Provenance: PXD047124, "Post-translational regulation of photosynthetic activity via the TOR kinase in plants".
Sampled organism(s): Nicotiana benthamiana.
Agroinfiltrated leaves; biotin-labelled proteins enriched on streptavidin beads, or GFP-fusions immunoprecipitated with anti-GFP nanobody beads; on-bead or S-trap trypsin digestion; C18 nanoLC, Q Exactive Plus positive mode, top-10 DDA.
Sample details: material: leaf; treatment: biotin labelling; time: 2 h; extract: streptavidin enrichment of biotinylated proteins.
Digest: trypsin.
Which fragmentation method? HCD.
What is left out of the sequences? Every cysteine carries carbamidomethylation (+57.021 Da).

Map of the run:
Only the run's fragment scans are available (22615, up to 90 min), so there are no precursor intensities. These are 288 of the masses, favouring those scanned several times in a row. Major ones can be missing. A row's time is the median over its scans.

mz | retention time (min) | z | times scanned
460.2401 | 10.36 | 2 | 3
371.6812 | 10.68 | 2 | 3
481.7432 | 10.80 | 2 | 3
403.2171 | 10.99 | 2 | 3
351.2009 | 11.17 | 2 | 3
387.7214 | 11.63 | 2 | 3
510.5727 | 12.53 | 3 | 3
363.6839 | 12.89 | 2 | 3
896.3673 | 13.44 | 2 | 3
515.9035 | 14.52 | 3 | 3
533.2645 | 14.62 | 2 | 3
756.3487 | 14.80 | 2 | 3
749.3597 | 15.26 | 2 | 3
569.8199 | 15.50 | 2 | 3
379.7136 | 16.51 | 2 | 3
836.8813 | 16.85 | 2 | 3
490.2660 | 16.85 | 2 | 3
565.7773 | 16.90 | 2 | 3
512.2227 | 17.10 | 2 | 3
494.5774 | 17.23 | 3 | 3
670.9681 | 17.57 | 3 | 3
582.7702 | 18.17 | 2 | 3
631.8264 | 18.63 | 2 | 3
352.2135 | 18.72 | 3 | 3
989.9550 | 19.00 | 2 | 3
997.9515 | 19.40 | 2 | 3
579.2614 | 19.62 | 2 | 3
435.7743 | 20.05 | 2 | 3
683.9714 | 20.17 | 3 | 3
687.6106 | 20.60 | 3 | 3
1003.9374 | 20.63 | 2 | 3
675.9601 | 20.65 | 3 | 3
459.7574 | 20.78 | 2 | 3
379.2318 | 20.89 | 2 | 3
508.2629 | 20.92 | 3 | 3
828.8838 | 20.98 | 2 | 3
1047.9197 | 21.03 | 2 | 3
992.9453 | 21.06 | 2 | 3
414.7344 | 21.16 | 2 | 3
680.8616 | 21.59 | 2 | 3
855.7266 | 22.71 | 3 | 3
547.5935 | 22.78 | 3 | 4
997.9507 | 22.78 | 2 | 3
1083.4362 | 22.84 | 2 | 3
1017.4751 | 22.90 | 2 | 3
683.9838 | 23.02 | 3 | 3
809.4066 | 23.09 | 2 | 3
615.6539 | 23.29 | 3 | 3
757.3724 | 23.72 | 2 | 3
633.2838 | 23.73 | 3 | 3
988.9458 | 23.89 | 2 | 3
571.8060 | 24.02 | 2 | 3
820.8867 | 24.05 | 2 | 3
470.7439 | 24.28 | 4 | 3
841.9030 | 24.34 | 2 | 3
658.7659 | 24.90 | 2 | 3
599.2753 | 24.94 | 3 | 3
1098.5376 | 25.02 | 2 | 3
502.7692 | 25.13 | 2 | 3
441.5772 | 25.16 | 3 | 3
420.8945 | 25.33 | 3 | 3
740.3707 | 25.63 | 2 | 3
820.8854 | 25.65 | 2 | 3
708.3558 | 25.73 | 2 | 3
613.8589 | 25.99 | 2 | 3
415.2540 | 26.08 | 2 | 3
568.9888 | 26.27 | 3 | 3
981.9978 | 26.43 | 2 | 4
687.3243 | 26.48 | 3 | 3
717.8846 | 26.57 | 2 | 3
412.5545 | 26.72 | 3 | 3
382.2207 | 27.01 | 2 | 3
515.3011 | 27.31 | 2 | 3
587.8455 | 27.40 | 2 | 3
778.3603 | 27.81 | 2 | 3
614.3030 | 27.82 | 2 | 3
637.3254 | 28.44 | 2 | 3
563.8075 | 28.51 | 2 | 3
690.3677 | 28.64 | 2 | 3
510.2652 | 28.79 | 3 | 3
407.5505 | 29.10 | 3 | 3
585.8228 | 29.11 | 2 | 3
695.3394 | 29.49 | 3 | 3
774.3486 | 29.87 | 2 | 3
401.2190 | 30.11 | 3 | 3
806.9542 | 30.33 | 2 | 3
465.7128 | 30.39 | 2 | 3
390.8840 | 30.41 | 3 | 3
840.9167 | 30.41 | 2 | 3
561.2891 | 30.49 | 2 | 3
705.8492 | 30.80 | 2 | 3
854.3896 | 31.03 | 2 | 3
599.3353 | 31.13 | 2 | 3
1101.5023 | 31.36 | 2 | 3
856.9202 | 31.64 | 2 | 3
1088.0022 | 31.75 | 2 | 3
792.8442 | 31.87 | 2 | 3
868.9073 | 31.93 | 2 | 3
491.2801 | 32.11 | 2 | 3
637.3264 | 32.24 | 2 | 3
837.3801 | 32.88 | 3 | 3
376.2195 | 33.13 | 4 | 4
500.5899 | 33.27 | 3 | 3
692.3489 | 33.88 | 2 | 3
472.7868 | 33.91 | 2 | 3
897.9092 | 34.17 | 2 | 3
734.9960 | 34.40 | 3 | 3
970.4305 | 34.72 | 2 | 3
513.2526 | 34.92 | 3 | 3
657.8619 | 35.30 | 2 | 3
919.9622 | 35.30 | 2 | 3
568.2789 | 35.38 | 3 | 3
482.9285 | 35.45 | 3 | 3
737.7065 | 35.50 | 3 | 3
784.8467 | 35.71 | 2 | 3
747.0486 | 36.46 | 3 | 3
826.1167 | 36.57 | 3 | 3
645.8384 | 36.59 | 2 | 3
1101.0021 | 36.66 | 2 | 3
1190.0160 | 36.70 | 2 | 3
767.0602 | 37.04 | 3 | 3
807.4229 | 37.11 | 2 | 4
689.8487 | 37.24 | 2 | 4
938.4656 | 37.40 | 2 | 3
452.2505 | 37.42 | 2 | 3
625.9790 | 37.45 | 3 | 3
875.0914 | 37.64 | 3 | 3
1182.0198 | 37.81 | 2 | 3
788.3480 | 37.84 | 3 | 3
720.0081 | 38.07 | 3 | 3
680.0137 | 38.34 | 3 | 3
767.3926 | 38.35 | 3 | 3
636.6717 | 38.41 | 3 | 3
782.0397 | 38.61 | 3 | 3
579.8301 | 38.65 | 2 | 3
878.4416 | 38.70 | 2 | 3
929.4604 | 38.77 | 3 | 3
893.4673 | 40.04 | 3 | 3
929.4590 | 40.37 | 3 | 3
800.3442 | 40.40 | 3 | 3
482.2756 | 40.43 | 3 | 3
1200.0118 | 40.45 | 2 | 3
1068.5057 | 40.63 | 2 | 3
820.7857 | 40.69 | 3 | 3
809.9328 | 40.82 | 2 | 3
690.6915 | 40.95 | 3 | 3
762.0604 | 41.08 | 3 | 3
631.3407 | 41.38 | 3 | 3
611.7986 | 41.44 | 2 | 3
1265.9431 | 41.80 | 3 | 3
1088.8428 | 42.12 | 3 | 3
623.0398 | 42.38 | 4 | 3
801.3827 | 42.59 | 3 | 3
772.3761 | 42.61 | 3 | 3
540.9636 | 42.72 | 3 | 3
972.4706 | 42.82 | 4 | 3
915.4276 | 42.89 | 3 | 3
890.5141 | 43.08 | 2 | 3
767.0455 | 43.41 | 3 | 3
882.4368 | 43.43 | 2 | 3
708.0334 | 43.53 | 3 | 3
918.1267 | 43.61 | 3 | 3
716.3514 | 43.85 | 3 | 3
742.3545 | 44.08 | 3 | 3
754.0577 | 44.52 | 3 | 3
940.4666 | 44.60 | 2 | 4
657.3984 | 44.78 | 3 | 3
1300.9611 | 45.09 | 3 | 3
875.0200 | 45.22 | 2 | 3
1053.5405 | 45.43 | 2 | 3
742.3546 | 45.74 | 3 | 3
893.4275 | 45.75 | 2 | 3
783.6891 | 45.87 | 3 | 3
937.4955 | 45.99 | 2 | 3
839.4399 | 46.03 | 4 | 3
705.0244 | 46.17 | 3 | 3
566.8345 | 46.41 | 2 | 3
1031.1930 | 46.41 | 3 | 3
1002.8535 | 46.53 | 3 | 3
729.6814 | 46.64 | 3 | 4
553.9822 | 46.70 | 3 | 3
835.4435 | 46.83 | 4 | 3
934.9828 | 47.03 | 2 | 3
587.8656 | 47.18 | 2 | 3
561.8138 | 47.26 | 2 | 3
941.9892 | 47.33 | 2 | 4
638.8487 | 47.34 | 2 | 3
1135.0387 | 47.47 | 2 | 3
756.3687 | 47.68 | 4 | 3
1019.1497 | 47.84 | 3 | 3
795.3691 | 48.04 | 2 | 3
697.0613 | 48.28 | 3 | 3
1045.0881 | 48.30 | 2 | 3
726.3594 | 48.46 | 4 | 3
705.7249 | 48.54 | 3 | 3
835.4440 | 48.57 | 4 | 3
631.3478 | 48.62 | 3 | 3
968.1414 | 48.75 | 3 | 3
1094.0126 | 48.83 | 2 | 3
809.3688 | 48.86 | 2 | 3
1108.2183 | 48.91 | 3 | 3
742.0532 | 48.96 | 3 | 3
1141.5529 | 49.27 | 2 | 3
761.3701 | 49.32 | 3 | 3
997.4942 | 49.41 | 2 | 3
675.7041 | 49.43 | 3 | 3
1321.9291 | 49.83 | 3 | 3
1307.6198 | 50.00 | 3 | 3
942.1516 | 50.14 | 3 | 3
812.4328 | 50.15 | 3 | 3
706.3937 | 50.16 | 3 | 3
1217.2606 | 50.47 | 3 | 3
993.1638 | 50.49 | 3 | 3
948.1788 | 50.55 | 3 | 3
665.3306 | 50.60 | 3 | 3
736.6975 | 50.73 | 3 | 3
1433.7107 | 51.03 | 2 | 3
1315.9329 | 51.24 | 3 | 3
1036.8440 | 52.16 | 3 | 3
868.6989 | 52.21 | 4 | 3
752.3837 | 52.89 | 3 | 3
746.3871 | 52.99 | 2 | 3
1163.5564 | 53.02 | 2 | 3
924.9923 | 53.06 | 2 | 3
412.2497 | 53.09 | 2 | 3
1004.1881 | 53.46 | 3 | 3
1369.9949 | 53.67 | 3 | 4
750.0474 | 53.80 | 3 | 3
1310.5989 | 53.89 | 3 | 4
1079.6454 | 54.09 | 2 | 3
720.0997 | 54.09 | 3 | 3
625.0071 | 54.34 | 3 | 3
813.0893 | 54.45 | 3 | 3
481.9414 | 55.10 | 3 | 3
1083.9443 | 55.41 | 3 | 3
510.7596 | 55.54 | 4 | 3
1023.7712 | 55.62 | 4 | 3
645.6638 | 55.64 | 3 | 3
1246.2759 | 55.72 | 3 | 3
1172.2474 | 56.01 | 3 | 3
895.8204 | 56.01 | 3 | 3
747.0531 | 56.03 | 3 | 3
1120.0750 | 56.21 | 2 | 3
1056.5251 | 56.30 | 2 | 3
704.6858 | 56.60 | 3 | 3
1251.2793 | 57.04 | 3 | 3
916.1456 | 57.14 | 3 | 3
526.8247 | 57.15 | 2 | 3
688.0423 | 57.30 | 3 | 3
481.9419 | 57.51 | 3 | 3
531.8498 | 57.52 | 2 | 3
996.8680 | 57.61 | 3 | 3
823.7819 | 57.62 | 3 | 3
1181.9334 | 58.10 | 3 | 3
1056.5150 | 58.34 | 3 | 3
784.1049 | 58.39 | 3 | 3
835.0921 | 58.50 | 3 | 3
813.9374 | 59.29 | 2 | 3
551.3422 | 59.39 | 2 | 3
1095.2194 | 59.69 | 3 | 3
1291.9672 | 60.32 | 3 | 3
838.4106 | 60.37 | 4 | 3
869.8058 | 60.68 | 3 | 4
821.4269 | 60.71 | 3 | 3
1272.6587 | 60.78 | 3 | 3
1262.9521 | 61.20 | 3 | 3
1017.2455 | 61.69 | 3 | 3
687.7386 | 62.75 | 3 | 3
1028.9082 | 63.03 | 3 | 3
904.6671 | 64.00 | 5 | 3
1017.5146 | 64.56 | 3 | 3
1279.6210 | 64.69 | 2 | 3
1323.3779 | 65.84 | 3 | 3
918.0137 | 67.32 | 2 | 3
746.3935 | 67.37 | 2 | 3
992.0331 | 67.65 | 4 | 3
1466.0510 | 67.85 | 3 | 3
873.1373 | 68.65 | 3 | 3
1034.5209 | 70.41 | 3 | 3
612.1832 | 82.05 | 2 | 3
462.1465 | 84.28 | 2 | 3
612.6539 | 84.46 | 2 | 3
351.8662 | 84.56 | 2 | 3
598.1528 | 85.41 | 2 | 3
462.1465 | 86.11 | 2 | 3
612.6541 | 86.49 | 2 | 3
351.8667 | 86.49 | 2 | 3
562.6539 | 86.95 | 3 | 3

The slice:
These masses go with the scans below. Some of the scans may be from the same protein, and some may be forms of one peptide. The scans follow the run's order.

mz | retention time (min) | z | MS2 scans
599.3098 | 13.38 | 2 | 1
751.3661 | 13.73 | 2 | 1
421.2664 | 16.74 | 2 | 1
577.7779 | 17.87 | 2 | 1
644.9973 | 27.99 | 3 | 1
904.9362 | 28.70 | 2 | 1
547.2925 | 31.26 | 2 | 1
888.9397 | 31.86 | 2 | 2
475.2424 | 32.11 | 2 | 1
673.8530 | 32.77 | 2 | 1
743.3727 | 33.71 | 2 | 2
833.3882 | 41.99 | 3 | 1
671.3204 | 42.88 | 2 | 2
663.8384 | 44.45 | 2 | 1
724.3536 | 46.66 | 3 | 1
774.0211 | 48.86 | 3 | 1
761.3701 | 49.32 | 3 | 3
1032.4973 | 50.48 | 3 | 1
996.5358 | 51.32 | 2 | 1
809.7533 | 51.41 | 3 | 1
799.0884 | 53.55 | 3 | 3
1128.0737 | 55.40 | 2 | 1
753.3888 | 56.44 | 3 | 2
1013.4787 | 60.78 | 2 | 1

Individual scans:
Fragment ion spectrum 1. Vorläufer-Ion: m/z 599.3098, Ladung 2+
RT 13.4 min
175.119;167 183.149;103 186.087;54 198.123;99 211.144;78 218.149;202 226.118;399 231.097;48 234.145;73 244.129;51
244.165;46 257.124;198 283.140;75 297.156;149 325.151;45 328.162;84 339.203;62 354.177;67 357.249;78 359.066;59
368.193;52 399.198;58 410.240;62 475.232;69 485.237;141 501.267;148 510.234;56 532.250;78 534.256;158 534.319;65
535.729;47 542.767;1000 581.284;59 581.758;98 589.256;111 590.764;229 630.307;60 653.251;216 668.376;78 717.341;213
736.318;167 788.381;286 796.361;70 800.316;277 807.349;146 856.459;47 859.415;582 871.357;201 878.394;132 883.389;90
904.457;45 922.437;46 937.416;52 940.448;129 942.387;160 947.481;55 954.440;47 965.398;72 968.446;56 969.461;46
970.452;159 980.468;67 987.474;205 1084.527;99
ID: IPQAASEGPEAK [99%]
Source protein: Pheophorbide a oxygenase, chloroplastic (LOC104230562, A0A1U7WSY3, Nicotiana sylvestris)
Matched peaks:
- 542.767: y11++
- 859.415: y9
- 226.118: internal PQ
- 788.381: y8
- 717.341: y7
- 987.474: y10
- 218.149: y2
- 970.452: y10-NH3
- 534.256: y11-NH3++
- 297.156: internal PQA
- 501.267: y5
- 485.237: y10-H2O++
- 183.149: a2
- 1084.527: y11
- 198.123: internal PQ-CO
- 211.144: b2
- 980.468: b10
- 339.203: b3
- 410.240: b4
- 630.307: y6
- 368.193: internal PQAA
- 969.461: y10-H2O
Likely also present: AGQAAFGNM[Oxidation]CR, charge 2, m/z 599.76; its peaks: y1 175.119, b3 257.124, b4 328.162, b5 399.198, y5 653.251, y6 800.316, y7 871.357, y8 942.387

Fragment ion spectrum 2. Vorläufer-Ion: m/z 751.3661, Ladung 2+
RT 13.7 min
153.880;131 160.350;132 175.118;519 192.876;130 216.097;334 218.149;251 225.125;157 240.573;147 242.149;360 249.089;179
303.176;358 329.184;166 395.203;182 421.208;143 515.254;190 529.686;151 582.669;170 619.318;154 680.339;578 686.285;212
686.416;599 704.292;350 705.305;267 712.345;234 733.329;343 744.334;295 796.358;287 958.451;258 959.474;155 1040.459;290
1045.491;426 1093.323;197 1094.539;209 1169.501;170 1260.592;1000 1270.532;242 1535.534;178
ID: IQSQSTIDNPDQR [99%]
Source protein: ABC transporter D family member 2, chloroplastic isoform X1 (LOC104230823, A0A1U7X559, Nicotiana sylvestris)
Matched peaks:
- 1260.592: y11
- 175.118: y1
- 1045.491: y9
- 242.149: b2
- 303.176: y2
- 744.334: y6
- 958.451: y8
- 515.254: y4
- 329.184: b3
- 225.125: b2-NH3

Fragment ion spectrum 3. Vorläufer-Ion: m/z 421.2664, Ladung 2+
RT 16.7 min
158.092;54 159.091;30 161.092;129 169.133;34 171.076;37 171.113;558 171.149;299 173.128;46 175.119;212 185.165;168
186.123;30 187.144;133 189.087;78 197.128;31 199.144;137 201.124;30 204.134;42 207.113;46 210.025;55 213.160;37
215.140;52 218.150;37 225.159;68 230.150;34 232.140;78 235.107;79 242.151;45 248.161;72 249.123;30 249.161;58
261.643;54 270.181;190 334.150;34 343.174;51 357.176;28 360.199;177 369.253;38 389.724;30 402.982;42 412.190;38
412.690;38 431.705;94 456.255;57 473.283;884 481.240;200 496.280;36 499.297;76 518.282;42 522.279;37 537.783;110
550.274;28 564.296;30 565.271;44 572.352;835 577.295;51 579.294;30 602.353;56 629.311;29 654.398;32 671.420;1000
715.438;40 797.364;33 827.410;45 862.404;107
ID: AVVVLQGR [99%]
Source protein: a variant or close relative of 60S ribosomal protein L27 (LOC104230430, A0A1U7WW62, Nicotiana sylvestris)
Matched peaks:
- 671.420: y6
- 473.283: y4
- 572.352: y5
- 171.113: b2
- 171.149: internal VV-CO
- 175.119: y1
- 270.181: b3
- 360.199: y3
- 185.165: internal VL-CO
- 199.144: internal VV
- 232.140: y2
- 456.255: y4-NH3
- 158.092: y1-NH3
- 343.174: y3-NH3
- 242.151: internal LQ
- 369.253: b4
- 213.160: internal VL
- 654.398: y6-NH3

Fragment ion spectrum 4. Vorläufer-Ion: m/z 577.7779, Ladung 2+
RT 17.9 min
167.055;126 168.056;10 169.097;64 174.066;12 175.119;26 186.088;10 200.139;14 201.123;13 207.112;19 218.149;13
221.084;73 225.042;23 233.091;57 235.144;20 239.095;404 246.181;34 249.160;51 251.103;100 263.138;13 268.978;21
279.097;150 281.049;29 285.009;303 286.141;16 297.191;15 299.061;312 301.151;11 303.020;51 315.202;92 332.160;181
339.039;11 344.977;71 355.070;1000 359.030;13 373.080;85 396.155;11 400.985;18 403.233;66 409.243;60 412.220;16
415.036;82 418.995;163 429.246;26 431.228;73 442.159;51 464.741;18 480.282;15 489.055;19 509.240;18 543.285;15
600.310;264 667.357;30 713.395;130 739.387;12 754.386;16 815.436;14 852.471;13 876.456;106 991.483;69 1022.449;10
ID: YDYIGNNPAK [99%]
Source protein: Photosystem II CP47 reaction center protein (psbB, Q3C1K3, Nicotiana sylvestris)
Matched peaks:
- 600.310: y6
- 279.097: b2
- 713.395: y7
- 876.456: y8
- 251.103: a2
- 315.202: y3
- 991.483: y9
- 442.159: b3
- 429.246: y4
- 412.220: y4-NH3
- 543.285: y5
- 297.191: y3-H2O
- 200.139: y2-H2O
- 201.123: y2-NH3
- 218.149: y2

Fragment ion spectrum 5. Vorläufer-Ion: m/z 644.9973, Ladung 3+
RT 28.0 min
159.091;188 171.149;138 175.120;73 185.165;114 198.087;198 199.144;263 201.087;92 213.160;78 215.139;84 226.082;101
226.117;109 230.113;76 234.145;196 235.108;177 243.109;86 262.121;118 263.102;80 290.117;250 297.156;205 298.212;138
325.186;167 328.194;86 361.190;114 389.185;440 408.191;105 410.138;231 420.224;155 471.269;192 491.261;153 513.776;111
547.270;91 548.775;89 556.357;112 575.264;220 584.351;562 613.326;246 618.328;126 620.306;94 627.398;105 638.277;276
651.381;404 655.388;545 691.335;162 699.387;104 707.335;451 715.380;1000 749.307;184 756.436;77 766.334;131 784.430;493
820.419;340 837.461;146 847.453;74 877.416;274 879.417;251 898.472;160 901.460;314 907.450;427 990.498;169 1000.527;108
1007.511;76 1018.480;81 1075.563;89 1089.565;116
ID: RVSAGLAENQSLSEAWSK [99%]
Source protein: Photosystem II CP47 reaction center protein (psbB, Q3C1K3, Nicotiana sylvestris)
Matched peaks:
- 584.351: b6
- 655.388: b7
- 784.430: b8
- 707.335: y6
- 907.450: y8
- 820.419: y7
- 234.145: y2
- 471.269: b5
- 159.091: imm. W
- 898.472: b9
- 420.224: y3
- 491.261: y4
- 556.357: a6
- 620.306: y5
- 548.775: b11-NH3++
- 328.194: b7++
- 1018.480: y9-NH3
- 756.436: a8

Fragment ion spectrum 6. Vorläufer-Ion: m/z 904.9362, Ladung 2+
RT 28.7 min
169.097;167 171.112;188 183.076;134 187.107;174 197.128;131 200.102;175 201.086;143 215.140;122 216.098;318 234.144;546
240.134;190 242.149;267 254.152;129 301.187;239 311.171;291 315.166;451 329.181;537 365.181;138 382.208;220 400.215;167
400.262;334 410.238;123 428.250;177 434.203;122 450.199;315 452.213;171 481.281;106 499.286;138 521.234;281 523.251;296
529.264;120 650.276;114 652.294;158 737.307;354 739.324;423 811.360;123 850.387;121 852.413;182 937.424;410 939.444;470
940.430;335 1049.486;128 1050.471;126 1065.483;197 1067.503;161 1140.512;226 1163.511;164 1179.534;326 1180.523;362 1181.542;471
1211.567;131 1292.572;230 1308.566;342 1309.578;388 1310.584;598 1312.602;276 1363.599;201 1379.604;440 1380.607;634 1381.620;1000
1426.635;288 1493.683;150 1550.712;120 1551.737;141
ID: VSAGLAENQSLSEAW[Dioxidation]SK [90%]
Source protein: Photosystem II CP47 reaction center protein (psbB, Q3C1K3, Nicotiana sylvestris)
Matched peaks:
- 1381.620: y12
- 1310.584: y11
- 234.144: y2
- 329.181: internal QSL
- 1181.542: y10
- 939.444: y8
- 315.166: b4
- 739.324: y6
- 940.430: b10-NH3
- 216.098: internal QS
- 523.251: y4
- 311.171: internal QSL-H2O
- 242.149: internal AGL
- 1292.572: y11-H2O
- 1363.599: y12-H2O
- 240.134: b3-H2O
- 171.112: internal GL
- 852.413: y7
- 428.250: b5
- 187.107: b2
- 452.213: y3
- 169.097: b2-H2O
- 1067.503: y9
- 652.294: y5
- 201.086: internal AE
- 1551.737: y14
- 499.286: b6
- 183.076: internal AE-H2O
- 1049.486: y9-H2O
- 1050.471: y9-NH3
- 410.238: b5-H2O
- 434.203: y3-H2O
- 481.281: b6-H2O

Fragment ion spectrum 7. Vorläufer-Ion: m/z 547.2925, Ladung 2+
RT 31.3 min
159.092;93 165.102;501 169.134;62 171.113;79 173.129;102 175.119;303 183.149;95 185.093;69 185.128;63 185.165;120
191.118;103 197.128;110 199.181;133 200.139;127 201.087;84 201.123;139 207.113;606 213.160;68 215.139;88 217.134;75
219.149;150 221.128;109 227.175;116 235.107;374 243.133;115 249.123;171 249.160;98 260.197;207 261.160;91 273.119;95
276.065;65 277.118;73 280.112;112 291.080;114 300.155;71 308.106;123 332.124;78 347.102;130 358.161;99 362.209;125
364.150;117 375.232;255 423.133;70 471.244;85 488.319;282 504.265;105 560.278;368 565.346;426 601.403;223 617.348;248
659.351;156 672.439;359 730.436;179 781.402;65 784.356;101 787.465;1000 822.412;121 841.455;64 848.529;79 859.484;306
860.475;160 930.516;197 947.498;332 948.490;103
ID: YAEILEDLK [99%]
Source protein: Uncharacterized protein At2g17340-like (LOC104222300, A0A1U7WC80, Nicotiana sylvestris)
Matched peaks:
- 207.113: a2
- 235.107: b2
- 859.484: y7
- 617.348: y5
- 260.197: y2
- 930.516: y8
- 730.436: y6
- 364.150: b3
- 504.265: y4
- 358.161: internal LED
- 471.244: internal ILED
- 841.455: y7-H2O
Likely also present: FCDALISIR, charge 2, m/z 547.79; its peaks: y1 175.119, b2 308.106, y3 375.232, b3 423.133, y4 488.319, y5 601.403, y6 672.439, y7 787.465, y8 947.498

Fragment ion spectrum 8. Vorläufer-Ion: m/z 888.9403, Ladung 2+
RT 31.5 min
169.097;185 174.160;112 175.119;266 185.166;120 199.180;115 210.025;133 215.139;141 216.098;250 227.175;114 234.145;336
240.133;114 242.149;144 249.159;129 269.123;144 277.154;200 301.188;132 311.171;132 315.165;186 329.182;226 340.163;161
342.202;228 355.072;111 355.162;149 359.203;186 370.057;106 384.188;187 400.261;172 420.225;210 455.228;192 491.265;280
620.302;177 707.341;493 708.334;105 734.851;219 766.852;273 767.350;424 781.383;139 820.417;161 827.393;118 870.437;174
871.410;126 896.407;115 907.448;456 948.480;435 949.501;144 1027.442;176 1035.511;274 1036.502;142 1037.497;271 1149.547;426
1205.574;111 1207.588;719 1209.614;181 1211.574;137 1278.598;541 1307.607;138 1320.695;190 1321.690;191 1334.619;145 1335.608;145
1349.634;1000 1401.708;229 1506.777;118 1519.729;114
Relative to scan 6, this peptide measures about 31.99 Da lighter. Recurring here: that scan's b4 and y2. Moved by the same mass: that scan's y3 to 420.225, y4 to 491.265, y5 to 620.302, y6 to 707.341, y7 to 820.417.
ID: VSAGLAENQSLSEAWSK [99%]
Source protein: Photosystem II CP47 reaction center protein (psbB, Q3C1K3, Nicotiana sylvestris)
Matched peaks:
- 1349.634: y12
- 1278.598: y11
- 707.341: y6
- 907.448: y8
- 1149.547: y10
- 234.145: y2
- 491.265: y4
- 1035.511: y9
- 216.098: internal SAG
- 329.182: internal QSL
- 420.225: y3
- 315.165: b4
- 169.097: b2-H2O
- 620.302: y5
- 870.437: b9
- 820.417: y7
- 242.149: internal AGL
- 311.171: internal QSL-H2O
- 1519.729: y14
- 240.133: b3-H2O

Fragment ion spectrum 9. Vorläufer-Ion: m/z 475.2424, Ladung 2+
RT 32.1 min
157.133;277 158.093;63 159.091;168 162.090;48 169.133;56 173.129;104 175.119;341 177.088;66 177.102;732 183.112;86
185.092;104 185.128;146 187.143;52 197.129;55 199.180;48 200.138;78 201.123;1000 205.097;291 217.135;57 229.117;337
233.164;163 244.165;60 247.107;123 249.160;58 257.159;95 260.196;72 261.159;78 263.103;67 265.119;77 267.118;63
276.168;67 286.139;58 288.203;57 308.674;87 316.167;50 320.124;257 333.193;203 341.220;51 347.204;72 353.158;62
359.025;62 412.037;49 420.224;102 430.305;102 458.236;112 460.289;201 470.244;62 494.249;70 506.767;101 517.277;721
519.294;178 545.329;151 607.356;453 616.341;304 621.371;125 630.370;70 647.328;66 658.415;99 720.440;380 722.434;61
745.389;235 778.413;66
ID: GFDIPSWK [75%]
Source protein: Late blight resistance protein homolog R1A-3 (LOC104239966, A0A1U7Y2N9, Nicotiana sylvestris), if the peptide is right
Matched peaks:
- 177.102: a2
- 517.277: y4
- 205.097: b2
- 320.124: b3
- 745.389: y6
- 333.193: y2
- 159.091: imm. W
- 420.224: y3
- 316.167: y2-NH3

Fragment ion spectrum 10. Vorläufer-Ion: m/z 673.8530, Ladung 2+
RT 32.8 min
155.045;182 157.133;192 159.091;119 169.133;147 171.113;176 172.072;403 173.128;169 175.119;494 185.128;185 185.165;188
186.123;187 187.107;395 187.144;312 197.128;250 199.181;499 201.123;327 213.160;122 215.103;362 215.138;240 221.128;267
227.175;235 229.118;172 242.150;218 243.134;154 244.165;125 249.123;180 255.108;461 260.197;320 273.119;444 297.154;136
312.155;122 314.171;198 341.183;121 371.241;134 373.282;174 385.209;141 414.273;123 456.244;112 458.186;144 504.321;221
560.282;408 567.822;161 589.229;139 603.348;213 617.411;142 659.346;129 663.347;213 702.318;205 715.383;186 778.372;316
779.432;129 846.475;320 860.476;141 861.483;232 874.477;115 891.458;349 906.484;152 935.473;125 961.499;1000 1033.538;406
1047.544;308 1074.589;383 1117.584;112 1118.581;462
ID: DVVAAIDYEVPR [99%]
Source protein: Histidine--tRNA ligase, cytoplasmic (LOC104232028, A0A1U7X183, Nicotiana sylvestris)
Matched peaks:
- 175.119: y1
- 1033.538: y9
- 187.107: a2
- 215.103: b2
- 891.458: y7
- 778.372: y6
- 242.150: internal VAA
- 663.347: y5
- 314.171: b3
- 385.209: b4
- 371.241: y3
- 456.244: b5

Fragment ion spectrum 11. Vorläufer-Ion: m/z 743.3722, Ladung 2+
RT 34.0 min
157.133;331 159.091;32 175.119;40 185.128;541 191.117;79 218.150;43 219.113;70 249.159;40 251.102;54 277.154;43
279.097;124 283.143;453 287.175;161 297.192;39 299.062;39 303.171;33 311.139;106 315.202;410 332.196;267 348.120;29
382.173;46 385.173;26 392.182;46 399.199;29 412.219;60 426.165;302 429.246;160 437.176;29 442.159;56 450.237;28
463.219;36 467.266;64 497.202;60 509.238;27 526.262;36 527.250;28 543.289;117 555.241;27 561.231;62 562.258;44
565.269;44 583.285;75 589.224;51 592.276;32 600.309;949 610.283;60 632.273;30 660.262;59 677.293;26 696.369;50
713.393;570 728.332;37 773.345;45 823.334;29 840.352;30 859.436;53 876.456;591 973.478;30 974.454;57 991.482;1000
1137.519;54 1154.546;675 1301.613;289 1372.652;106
Against scan 4, this peptide measures about 331.19 Da heavier. The peaks in common include scan 4's y2, y3, y4, y5, y6, y7, y8 and y9. Shifted by that mass: that scan's b2 to 610.283 (b5 here), b3 to 773.345 (b6 here).
ID: LAFYDYIGNNPAK [99%]
Source protein: Photosystem II CP47 reaction center protein (psbB, Q3C1K3, Nicotiana sylvestris)
Matched peaks:
- 991.482: y9
- 600.309: y6
- 1154.546: y10
- 876.456: y8
- 713.393: y7
- 185.128: b2
- 283.143: internal FY-CO
- 315.202: y3
- 157.133: a2
- 426.165: internal FYD
- 1301.613: y11
- 332.196: b3
- 429.246: y4
- 279.097: internal YD
- 543.289: y5
- 1372.652: y12
- 311.139: internal FY
- 191.117: internal AF-CO
- 583.285: y6-NH3
- 219.113: internal AF
- 497.202: internal AFYD
- 412.219: y4-NH3
- 610.283: b5
- 974.454: y9-NH3
- 442.159: internal YDY
- 251.102: internal YD-CO
- 1137.519: y10-NH3
- 859.436: y8-NH3
- 589.224: internal FYDY
- 696.369: y7-NH3
- 382.173: internal AFY
- 392.182: internal DYI
- 773.345: b6
- 277.154: internal YI
- 218.150: y2
- 249.159: internal YI-CO
- 297.192: y3-H2O
- 526.262: y5-NH3
- 592.276: b5-H2O
- 973.478: y9-H2O
- 399.199: internal IGNN
- 555.241: internal YDYI

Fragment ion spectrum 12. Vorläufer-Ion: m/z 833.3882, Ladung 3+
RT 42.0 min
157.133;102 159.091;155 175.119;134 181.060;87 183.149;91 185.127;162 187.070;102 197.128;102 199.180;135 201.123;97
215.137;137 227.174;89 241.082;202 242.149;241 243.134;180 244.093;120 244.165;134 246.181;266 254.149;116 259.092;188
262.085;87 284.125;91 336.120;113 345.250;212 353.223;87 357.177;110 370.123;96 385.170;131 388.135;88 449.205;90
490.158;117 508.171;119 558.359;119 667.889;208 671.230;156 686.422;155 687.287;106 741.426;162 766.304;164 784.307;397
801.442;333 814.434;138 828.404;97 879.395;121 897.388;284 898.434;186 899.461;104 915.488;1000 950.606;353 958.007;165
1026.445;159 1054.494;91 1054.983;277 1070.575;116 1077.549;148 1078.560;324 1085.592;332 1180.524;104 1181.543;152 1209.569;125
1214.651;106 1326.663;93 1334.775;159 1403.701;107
ID: N[Deamidated]GYGDYLIEEEEGINDQNVVVK [98%]
Source protein: H(+)-exporting diphosphatase (LOC107774827, A0A1S3YD88, Nicotiana tabacum)
Matched peaks:
- 915.488: y8
- 784.307: b7
- 801.442: y7
- 1085.592: y10
- 897.388: b8
- 246.181: y2
- 345.250: y3
- 766.304: b7-H2O
- 1026.445: b9
- 671.230: b6
- 686.422: y6
- 879.395: b8-H2O
- 508.171: b5
- 558.359: y5
- 490.158: b5-H2O
- 336.120: b3
- 1214.651: y11
- 370.123: internal EEE-H2O
- 1326.663: y12-NH3
- 449.205: internal GDYL
- 388.135: internal EEE

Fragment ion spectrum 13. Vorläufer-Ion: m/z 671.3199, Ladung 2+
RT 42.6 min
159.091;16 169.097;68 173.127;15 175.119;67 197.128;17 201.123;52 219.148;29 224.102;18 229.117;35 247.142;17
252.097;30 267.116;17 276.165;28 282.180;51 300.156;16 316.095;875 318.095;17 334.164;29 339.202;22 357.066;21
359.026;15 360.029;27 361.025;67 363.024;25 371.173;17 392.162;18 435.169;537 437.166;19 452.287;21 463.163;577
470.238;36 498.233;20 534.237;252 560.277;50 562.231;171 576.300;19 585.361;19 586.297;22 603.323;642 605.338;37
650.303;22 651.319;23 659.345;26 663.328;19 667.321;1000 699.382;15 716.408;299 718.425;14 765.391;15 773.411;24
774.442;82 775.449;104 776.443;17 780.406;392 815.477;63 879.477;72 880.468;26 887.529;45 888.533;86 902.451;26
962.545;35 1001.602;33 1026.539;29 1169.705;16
ID: [Gln->pyro-Glu]-QGM[Oxidation]FVIPFM[Oxidation]TR [99%]
Source protein: Photosystem II CP47 reaction center protein (psbB, Q3C1K3, Nicotiana sylvestris)
Matched peaks:
- 667.321: y5
- 316.095: b3
- 603.323: y5-CH4SO
- 463.163: b4
- 435.169: a4
- 780.406: y6
- 716.408: y6-CH4SO
- 534.237: a5
- 562.231: b5
- 879.477: y7
- 175.119: y1
- 815.477: y7-CH4SO
- 962.545: y8-CH4SO
- 252.097: b3-CH4SO
- 334.164: y5++
- 219.148: internal FV-CO
- 1026.539: y8
- 276.165: y2
- 498.233: b5-CH4SO
- 392.162: internal PFM[Oxidation]
- 247.142: internal FV

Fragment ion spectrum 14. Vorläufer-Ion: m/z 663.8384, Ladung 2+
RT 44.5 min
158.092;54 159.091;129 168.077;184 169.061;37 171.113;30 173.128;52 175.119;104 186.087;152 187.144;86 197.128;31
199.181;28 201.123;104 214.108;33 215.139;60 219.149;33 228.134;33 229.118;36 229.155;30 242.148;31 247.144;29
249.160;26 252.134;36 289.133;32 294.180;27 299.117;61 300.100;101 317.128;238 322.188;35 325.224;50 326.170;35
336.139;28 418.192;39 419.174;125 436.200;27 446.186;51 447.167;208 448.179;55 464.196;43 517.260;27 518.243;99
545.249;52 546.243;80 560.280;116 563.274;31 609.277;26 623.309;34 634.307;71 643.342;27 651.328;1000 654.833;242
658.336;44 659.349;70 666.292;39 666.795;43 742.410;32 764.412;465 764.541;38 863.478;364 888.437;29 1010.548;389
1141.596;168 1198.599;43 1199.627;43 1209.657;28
ID: QGMFVIPFMTR [99%]
Source protein: Photosystem II CP47 reaction center protein (psbB, Q3C1K3, Nicotiana sylvestris)
Matched peaks:
- 651.328: y5
- 764.412: y6
- 1010.548: y8
- 863.478: y7
- 654.833: prec-H2O++
- 317.128: b3
- 447.167: b4-NH3
- 168.077: b2-H2O
- 1141.596: y9
- 186.087: b2
- 175.119: y1
- 300.100: b3-NH3
- 546.243: b5-NH3
- 634.307: y5-NH3
- 299.117: b3-H2O
- 158.092: a2
- 545.249: b5-H2O
- 446.186: b4-H2O
- 658.336: b6-H2O
- 464.196: b4
- 1198.599: y10
- 169.061: b2-NH3
- 326.170: y5++
- 219.149: internal FV-CO
- 289.133: a3
- 247.144: internal FV
- 336.139: internal GMF
- 436.200: a4

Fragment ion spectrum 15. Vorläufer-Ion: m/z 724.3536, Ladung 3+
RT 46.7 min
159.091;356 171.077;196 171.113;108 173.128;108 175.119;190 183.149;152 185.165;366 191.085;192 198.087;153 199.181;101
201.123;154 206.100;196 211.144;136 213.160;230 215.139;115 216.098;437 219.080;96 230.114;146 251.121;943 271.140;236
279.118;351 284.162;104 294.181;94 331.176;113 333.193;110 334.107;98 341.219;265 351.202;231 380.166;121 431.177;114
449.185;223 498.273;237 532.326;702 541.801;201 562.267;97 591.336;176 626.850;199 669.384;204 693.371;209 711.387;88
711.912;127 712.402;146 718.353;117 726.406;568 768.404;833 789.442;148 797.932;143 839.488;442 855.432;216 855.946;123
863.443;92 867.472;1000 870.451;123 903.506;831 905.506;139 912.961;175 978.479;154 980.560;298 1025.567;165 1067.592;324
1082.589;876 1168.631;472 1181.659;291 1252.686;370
ID: AGSMDN[Deamidated]GDGIAVGWLGHPIFR [90%]
Source protein: Photosystem II CP47 reaction center protein (psbB, Q3C1K3, Nicotiana sylvestris)
Matched peaks:
- 1082.589: y9
- 532.326: y4
- 726.406: y6
- 839.488: y7
- 216.098: b3
- 1252.686: y11
- 159.091: imm. W
- 1181.659: y10
- 341.219: internal GIAV
- 855.432: y16++
- 669.384: y5
- 541.801: y9++
- 626.850: y11++
- 175.119: y1
- 591.336: y10++
- 912.961: y17++
- 1025.567: y8
- 978.479: y18++
- 198.087: b3-H2O
- 797.932: y15++
- 711.912: y13++
- 718.353: prec-H2O+++
- 334.107: internal SMD

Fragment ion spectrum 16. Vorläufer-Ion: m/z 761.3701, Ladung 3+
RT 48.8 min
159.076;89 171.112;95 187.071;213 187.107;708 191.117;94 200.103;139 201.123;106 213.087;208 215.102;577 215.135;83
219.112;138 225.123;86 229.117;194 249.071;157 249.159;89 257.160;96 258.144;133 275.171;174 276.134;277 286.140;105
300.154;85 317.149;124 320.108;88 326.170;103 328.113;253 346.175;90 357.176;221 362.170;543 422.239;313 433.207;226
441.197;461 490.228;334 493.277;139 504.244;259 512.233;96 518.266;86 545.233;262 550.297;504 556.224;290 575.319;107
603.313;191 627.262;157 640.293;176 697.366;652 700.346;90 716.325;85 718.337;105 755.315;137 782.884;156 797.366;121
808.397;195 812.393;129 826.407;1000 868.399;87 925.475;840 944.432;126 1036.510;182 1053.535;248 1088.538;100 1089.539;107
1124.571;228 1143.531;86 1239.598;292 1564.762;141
ID: DVFAGIDPDLDAQVEFGAFQK [99%]
Source protein: Photosystem II CP47 reaction center protein (psbB, Q3C1K3, Nicotiana sylvestris)
Matched peaks:
- 826.407: y7
- 925.475: y8
- 187.107: a2
- 697.366: y6
- 215.102: b2
- 362.170: b3
- 550.297: y5
- 441.197: internal IDPD
- 490.228: b5
- 422.239: y3
- 1239.598: y11
- 276.134: internal FQ
- 504.244: internal QVEF
- 328.113: internal DPD
- 1053.535: y9
- 1124.571: y10
- 433.207: b4
- 357.176: internal QVE
- 187.071: internal DA
- 213.087: internal DP
- 808.397: y7-H2O
- 229.117: internal ID
- 603.313: b6
- 1036.510: y9-NH3
- 640.293: internal PDLDAQ
- 275.171: y2
- 782.884: y14++
- 1564.762: y14
- 493.277: y4
- 200.103: internal AQ
- 219.112: internal FA
- 258.144: y2-NH3
- 575.319: a6
- 201.123: internal ID-CO
- 286.140: internal GID
- 718.337: b7
- 326.170: internal IDP
- 257.160: y2-H2O
- 512.233: internal PDLDA
- 171.112: internal GI
- 191.117: internal FA-CO
- 159.076: internal DA-CO
- 518.266: y9-H2O++
- 300.154: internal LDA

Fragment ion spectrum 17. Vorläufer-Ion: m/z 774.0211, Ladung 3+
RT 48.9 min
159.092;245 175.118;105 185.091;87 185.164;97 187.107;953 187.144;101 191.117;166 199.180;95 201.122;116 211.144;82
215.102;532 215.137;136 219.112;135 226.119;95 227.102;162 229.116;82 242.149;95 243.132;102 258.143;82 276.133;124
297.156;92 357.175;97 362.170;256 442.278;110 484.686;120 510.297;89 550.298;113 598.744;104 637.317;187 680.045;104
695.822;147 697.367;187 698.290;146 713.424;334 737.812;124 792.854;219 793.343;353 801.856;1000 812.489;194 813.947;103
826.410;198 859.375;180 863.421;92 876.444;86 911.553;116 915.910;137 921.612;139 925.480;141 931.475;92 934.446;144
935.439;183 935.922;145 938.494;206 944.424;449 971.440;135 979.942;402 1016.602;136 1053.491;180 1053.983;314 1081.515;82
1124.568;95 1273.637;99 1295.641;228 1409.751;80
Relative to scan 16, the neutral mass is about 37.95 Da heavier. Recurring here: scan 16's b2, b3, y5, y6, y7, y8 and y10. Shifted by that mass, divided by the ion's charge: that scan's y14++ to 801.856.
ID: DVFAGIDPDLDAQVEFGAFQK with a calcium ion in place of two protons (+37.947 Da); the site is not settled [90%]
Source protein: Photosystem II CP47 reaction center protein (psbB, Q3C1K3, Nicotiana sylvestris)
Matched peaks:
- 801.856: y14++
- 187.107: a2
- 215.102: b2
- 944.424: y17++
- 979.942: y18++
- 793.343: y14-NH3++
- 362.170: b3
- 792.854: y14-H2O++
- 826.410: y7
- 697.367: y6
- 1053.491: y19++
- 859.375: y15++
- 191.117: internal FA-CO
- 695.822: y12++
- 935.922: y17-NH3++
- 925.480: y8
- 915.910: y16++
- 971.440: y18-NH3++
- 219.112: internal FA
- 276.133: internal FQ
- 201.122: internal ID-CO
- 550.298: y5
- 357.175: internal QVE
- 1124.568: y10
- 242.149: internal AGI
- 258.143: y2-NH3
- 229.116: internal ID

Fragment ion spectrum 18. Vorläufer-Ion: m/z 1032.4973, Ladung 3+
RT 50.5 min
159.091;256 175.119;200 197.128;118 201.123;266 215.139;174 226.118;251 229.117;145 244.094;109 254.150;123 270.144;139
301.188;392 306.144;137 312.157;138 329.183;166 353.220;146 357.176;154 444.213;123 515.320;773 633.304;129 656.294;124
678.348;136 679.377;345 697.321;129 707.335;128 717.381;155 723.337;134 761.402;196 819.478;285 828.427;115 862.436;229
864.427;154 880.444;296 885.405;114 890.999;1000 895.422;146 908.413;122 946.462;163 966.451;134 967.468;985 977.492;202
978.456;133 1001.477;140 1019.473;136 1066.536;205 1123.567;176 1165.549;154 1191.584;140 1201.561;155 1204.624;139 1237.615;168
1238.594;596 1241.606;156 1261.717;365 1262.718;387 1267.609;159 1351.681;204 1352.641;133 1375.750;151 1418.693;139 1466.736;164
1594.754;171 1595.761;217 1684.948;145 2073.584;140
ID: YSVEQVGVTVEFYGGELN[Deamidated]GVSYSDPATVK [90%]
Source protein: Photosystem II CP47 reaction center protein (psbB, Q3C1K3, Nicotiana sylvestris)
Matched peaks:
- 967.468: y9
- 515.320: y5
- 1238.594: y12
- 880.444: y8
- 201.123: y4-NH3++
- 862.436: b8
- 1595.761: y16 isotope
- 1066.536: y10
- 1351.681: y13
- 1123.567: y11
- 1594.754: y16
- 1466.736: y28++
- 946.462: b9-NH3
- 717.381: y7
- 357.176: internal VEQ
- 1191.584: b11
- 270.144: internal PAT
- 444.213: internal SVEQ
- 244.094: internal GGE

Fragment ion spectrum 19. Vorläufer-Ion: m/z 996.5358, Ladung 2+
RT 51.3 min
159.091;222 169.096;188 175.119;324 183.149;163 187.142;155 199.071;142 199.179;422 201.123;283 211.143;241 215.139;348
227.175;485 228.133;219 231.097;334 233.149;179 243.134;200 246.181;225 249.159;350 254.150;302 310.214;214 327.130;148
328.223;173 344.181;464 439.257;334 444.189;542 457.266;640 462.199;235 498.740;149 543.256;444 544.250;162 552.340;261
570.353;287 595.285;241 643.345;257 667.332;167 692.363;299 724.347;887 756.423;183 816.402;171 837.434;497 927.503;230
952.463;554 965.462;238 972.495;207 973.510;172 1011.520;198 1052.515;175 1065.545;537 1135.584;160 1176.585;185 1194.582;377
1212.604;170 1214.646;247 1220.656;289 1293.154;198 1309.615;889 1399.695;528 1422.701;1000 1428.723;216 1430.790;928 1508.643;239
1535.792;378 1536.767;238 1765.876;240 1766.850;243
ID: ILTELLDELDIGEYEVK [90%]
Source protein: Histidine--tRNA ligase, cytoplasmic (LOC104232028, A0A1U7X183, Nicotiana sylvestris)
Matched peaks:
- 1422.701: y12
- 1309.615: y11
- 724.347: y6
- 457.266: b4
- 952.463: y8
- 1065.545: y9
- 837.434: y7
- 227.175: b2
- 344.181: internal LTE
- 199.179: a2
- 1535.792: y13
- 1194.582: y10
- 215.139: internal LT
- 439.257: b4-H2O
- 231.097: internal TE
- 570.353: b5
- 552.340: b5-H2O
- 1765.876: y15
- 927.503: b8
- 246.181: y2
- 310.214: b3-H2O
- 243.134: internal EL
- 1176.585: y10-H2O
- 328.223: b3
- 667.332: y5

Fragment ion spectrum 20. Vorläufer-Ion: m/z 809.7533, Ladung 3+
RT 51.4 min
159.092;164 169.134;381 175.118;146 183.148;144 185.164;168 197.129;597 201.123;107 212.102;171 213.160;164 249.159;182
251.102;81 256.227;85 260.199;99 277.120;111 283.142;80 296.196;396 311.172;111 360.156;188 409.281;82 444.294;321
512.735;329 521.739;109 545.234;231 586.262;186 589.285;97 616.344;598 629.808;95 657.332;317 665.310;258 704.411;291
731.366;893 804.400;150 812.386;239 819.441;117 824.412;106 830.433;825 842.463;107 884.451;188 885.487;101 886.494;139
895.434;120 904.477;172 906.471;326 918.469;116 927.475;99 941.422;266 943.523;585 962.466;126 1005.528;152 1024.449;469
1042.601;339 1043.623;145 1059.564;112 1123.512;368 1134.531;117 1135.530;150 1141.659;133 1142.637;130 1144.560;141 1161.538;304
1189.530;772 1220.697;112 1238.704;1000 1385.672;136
ID: RM[Oxidation]P[Oxidation]TFFETFPVVLVDGDGIVR [70%]
Source protein: Photosystem II CP47 reaction center protein (psbB, Q3C1K3, Nicotiana sylvestris), if the peptide is right
Matched peaks:
- 1238.704: y12
- 731.366: y7
- 830.433: y8
- 1189.530: b9
- 616.344: y6
- 197.129: internal PV
- 943.523: y9
- 1024.449: b8-H2O
- 296.196: internal PVV
- 169.134: internal PV-CO
- 1042.601: y10
- 512.735: b8-H2O++
- 906.471: b15++
- 444.294: y4
- 1161.538: a9
- 941.422: b7
- 665.310: b5
- 812.386: b6
- 586.262: b9-H2O++
- 185.164: internal VL-CO
- 213.160: internal VL
- 175.118: y1
- 1385.672: b11
- 1141.659: y11
- 1220.697: y12-H2O
- 277.120: internal FE
- 521.739: b8++
- 409.281: internal PVVL

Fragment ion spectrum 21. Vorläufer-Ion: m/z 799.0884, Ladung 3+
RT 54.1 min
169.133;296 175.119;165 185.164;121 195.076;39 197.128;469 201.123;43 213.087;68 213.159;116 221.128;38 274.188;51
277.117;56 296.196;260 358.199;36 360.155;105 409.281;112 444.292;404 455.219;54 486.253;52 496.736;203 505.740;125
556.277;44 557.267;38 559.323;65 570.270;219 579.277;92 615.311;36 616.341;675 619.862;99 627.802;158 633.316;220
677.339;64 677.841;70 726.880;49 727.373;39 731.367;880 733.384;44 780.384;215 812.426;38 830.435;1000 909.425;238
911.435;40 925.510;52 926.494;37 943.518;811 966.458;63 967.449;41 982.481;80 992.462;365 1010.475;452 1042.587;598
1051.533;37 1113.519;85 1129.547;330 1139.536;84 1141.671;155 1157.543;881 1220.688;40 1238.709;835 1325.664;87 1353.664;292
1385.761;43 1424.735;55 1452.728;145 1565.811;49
ID: RMPTFFETFPVVLVDGDGIVR [99%]
Source protein: Photosystem II CP47 reaction center protein (psbB, Q3C1K3, Nicotiana sylvestris)
Matched peaks:
- 830.435: y8
- 1157.543: b9
- 731.367: y7
- 1238.709: y12
- 943.518: y9
- 616.341: y6
- 1042.587: y10
- 197.128: internal PV
- 1010.475: b8
- 444.292: y4
- 992.462: b8-H2O
- 1129.547: a9
- 169.133: internal PV-CO
- 1353.664: b11
- 296.196: internal PVV
- 909.425: b7
- 633.316: b5
- 570.270: b9-H2O++
- 780.384: b6
- 496.736: b8-H2O++
- 175.119: y1
- 627.802: b10++
- 1452.728: b12
- 505.740: b8++
- 185.164: internal VL-CO
- 213.159: internal VL
- 409.281: internal PVVL
- 619.862: y12++
- 579.277: b9++
- 1325.664: a11
- 1139.536: b9-H2O
- 982.481: a8
- 677.841: b11++ isotope
- 559.323: y5
- 677.339: b11++
- 277.117: internal FE
- 1424.735: a12
- 455.219: b7++
- 486.253: b4
- 925.510: y9-H2O
- 274.188: y2
- 1565.811: b13
- 1385.761: y13
- 1220.688: y12-H2O
- 812.426: y8-H2O
- 926.494: y9-NH3
- 615.311: b5-H2O

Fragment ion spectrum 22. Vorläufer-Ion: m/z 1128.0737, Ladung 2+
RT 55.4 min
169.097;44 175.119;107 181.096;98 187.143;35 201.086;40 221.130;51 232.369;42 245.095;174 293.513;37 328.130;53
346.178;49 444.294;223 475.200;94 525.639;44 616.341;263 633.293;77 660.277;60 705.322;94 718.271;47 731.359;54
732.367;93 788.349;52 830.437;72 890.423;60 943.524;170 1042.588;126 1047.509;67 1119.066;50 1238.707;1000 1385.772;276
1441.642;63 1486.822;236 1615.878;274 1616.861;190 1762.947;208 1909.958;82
Against scan 21, this peptide measures about 140.11 Da lighter. Shared peaks include that scan's y4, y6, y7, y8, y9, y10, y12 and y13.
ID: M[Oxidation]PTFFETFPVVLVDGDGIVR [99%]
Source protein: Photosystem II CP47 reaction center protein (psbB, Q3C1K3, Nicotiana sylvestris)
Matched peaks:
- 1238.707: y12
- 1385.772: y13
- 1615.878: y15
- 616.341: y6
- 1486.822: y14
- 444.294: y4
- 1762.947: y16
- 245.095: b2
- 943.524: y9
- 1042.588: y10
- 175.119: y1
- 181.096: b2-CH4SO
- 475.200: b4-H2O
- 705.322: b6-CH4SO
- 830.437: y8
- 731.359: y7
- 328.130: b3-H2O
- 1119.066: prec-H2O++
- 346.178: internal PTF

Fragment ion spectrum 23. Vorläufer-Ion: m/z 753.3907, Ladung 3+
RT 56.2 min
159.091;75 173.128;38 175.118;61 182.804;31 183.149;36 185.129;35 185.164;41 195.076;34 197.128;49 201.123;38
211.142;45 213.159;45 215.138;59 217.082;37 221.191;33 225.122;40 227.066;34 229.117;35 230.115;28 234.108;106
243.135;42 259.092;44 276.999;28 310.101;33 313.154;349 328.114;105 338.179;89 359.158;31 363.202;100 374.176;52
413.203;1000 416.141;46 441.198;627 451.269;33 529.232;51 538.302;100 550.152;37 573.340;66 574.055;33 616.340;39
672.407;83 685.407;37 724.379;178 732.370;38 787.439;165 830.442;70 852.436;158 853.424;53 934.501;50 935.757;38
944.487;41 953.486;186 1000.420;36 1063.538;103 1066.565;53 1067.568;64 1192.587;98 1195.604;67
ID: PPPAPLVDFEELTQWSLYR [99%]
Source protein: Aquaporin PIP2-4 (LOC104229290, A0A1U7WNQ1, Nicotiana sylvestris)
Matched peaks:
- 953.486: y7
- 724.379: y5
- 787.439: b8
- 852.436: y6
- 1063.538: b10
- 363.202: b4
- 538.302: y4
- 1192.587: b11
- 338.179: y2
- 672.407: b7
- 159.091: imm. W
- 1195.604: y9
- 573.340: b6
- 1067.568: y8 isotope
- 175.118: y1
- 1066.565: y8
- 934.501: b9
- 451.269: y3

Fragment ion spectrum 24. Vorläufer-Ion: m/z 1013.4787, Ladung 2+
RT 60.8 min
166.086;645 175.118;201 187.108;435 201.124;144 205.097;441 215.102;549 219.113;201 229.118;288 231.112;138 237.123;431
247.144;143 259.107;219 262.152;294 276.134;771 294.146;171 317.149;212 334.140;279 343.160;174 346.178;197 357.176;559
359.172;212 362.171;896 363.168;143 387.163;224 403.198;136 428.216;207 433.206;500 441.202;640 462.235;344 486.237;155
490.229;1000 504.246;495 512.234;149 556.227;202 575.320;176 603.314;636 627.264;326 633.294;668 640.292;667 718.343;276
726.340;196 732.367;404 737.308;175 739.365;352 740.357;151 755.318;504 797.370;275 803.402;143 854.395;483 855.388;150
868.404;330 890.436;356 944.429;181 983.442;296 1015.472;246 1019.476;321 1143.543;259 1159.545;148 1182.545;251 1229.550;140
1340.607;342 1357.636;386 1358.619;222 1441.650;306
Compared with scan 16, the neutral mass is about 256.15 Da lighter. The peaks in common include that scan's b2, b3, b4, b5, b6 and b7. Shifted by that mass: scan 16's y5 to 294.146 (y3 here), y11 to 983.442 (y9 here).
ID: DVFAGIDPDLDAQVEFGAF [99%]
Source protein: Photosystem II CP47 reaction center protein (psbB, Q3C1K3, Nicotiana sylvestris)
Matched peaks:
- 490.229: b5
- 362.171: b3
- 276.134: y3-H2O
- 640.292: internal PDLDAQ
- 166.086: y1
- 603.314: b6
- 357.176: internal QVE
- 215.102: b2
- 433.206: b4
- 504.246: internal QVEF
- 187.108: a2
- 237.123: y2
- 1357.636: b13
- 462.235: a5
- 1340.607: b13-NH3
- 868.404: y8
- 983.442: y9
- 334.140: internal EFG
- 718.343: b7
- 797.370: y7
- 428.216: internal LDAQ
- 219.113: y2-H2O
- 575.320: a6
- 294.146: y3
- 512.234: internal PDLDA
- 1229.550: b12

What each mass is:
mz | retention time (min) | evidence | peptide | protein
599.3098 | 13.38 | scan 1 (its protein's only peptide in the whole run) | IPQAASEGPEAK | Pheophorbide a oxygenase, chloroplastic (A0A1U7WSY3) (rests on one peptide)
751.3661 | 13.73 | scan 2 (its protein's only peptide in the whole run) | IQSQSTIDNPDQR | ABC transporter D family member 2, chloroplastic isoform X1 (A0A1U7X559) (rests on one peptide)
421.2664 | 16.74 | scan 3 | AVVVLQGR | a variant or close relative of 60S ribosomal protein L27 (A0A1U7WW62)
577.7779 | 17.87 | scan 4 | YDYIGNNPAK | psbB
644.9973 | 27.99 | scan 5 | RVSAGLAENQSLSEAWSK | psbB
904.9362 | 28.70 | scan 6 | VSAGLAENQSLSEAW[Dioxidation]SK | psbB
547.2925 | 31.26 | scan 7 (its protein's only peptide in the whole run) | YAEILEDLK | Uncharacterized protein At2g17340-like (A0A1U7WC80) (rests on one peptide)
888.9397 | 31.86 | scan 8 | VSAGLAENQSLSEAWSK | psbB
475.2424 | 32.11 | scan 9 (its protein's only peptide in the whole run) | GFDIPSWK (uncertain) | Late blight resistance protein homolog R1A-3 (A0A1U7Y2N9), if the peptide is right (rests on one peptide)
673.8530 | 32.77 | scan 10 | DVVAAIDYEVPR | Histidine--tRNA ligase, cytoplasmic (A0A1U7X183)
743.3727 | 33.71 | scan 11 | LAFYDYIGNNPAK | psbB
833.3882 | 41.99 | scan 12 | N[Deamidated]GYGDYLIEEEEGINDQNVVVK | H(+)-exporting diphosphatase (A0A1S3YD88)
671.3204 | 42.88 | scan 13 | [Gln->pyro-Glu]-QGM[Oxidation]FVIPFM[Oxidation]TR | psbB
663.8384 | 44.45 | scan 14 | QGMFVIPFMTR | psbB
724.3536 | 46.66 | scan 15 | AGSMDN[Deamidated]GDGIAVGWLGHPIFR | psbB
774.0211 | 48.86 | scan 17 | DVFAGIDPDLDAQVEFGAFQK with a calcium ion in place of two protons (+37.947 Da) (unlocalised) | psbB
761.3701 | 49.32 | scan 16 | DVFAGIDPDLDAQVEFGAFQK | psbB
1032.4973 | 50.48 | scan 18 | YSVEQVGVTVEFYGGELN[Deamidated]GVSYSDPATVK | psbB
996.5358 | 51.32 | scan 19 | ILTELLDELDIGEYEVK | Histidine--tRNA ligase, cytoplasmic (A0A1U7X183)
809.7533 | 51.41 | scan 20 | RM[Oxidation]P[Oxidation]TFFETFPVVLVDGDGIVR (uncertain) | psbB, if the peptide is right
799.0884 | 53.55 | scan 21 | RMPTFFETFPVVLVDGDGIVR | psbB
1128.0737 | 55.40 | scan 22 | M[Oxidation]PTFFETFPVVLVDGDGIVR | psbB
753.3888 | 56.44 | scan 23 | PPPAPLVDFEELTQWSLYR | Aquaporin PIP2-4 (A0A1U7WNQ1)
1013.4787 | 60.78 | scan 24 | DVFAGIDPDLDAQVEFGAF | psbB

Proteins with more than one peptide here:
- Scans 4, 5, 6, 8, 11, 13, 14, 15, 16, 17, 18, 21, 22 and 24: 11 peptides of Photosystem II CP47 reaction center protein (psbB, Q3C1K3, Nicotiana sylvestris). These scans cover residues 58-68, 287-304, 309-321, 327-347, 358-378, 390-418 and 477-497 of its 508 residues. Scan 20 may belong here too.
- Scans 10 and 19: 2 peptides of Histidine--tRNA ligase, cytoplasmic (LOC104232028, A0A1U7X183, Nicotiana sylvestris). These scans cover residues 560-576 and 834-845 of its 858 residues.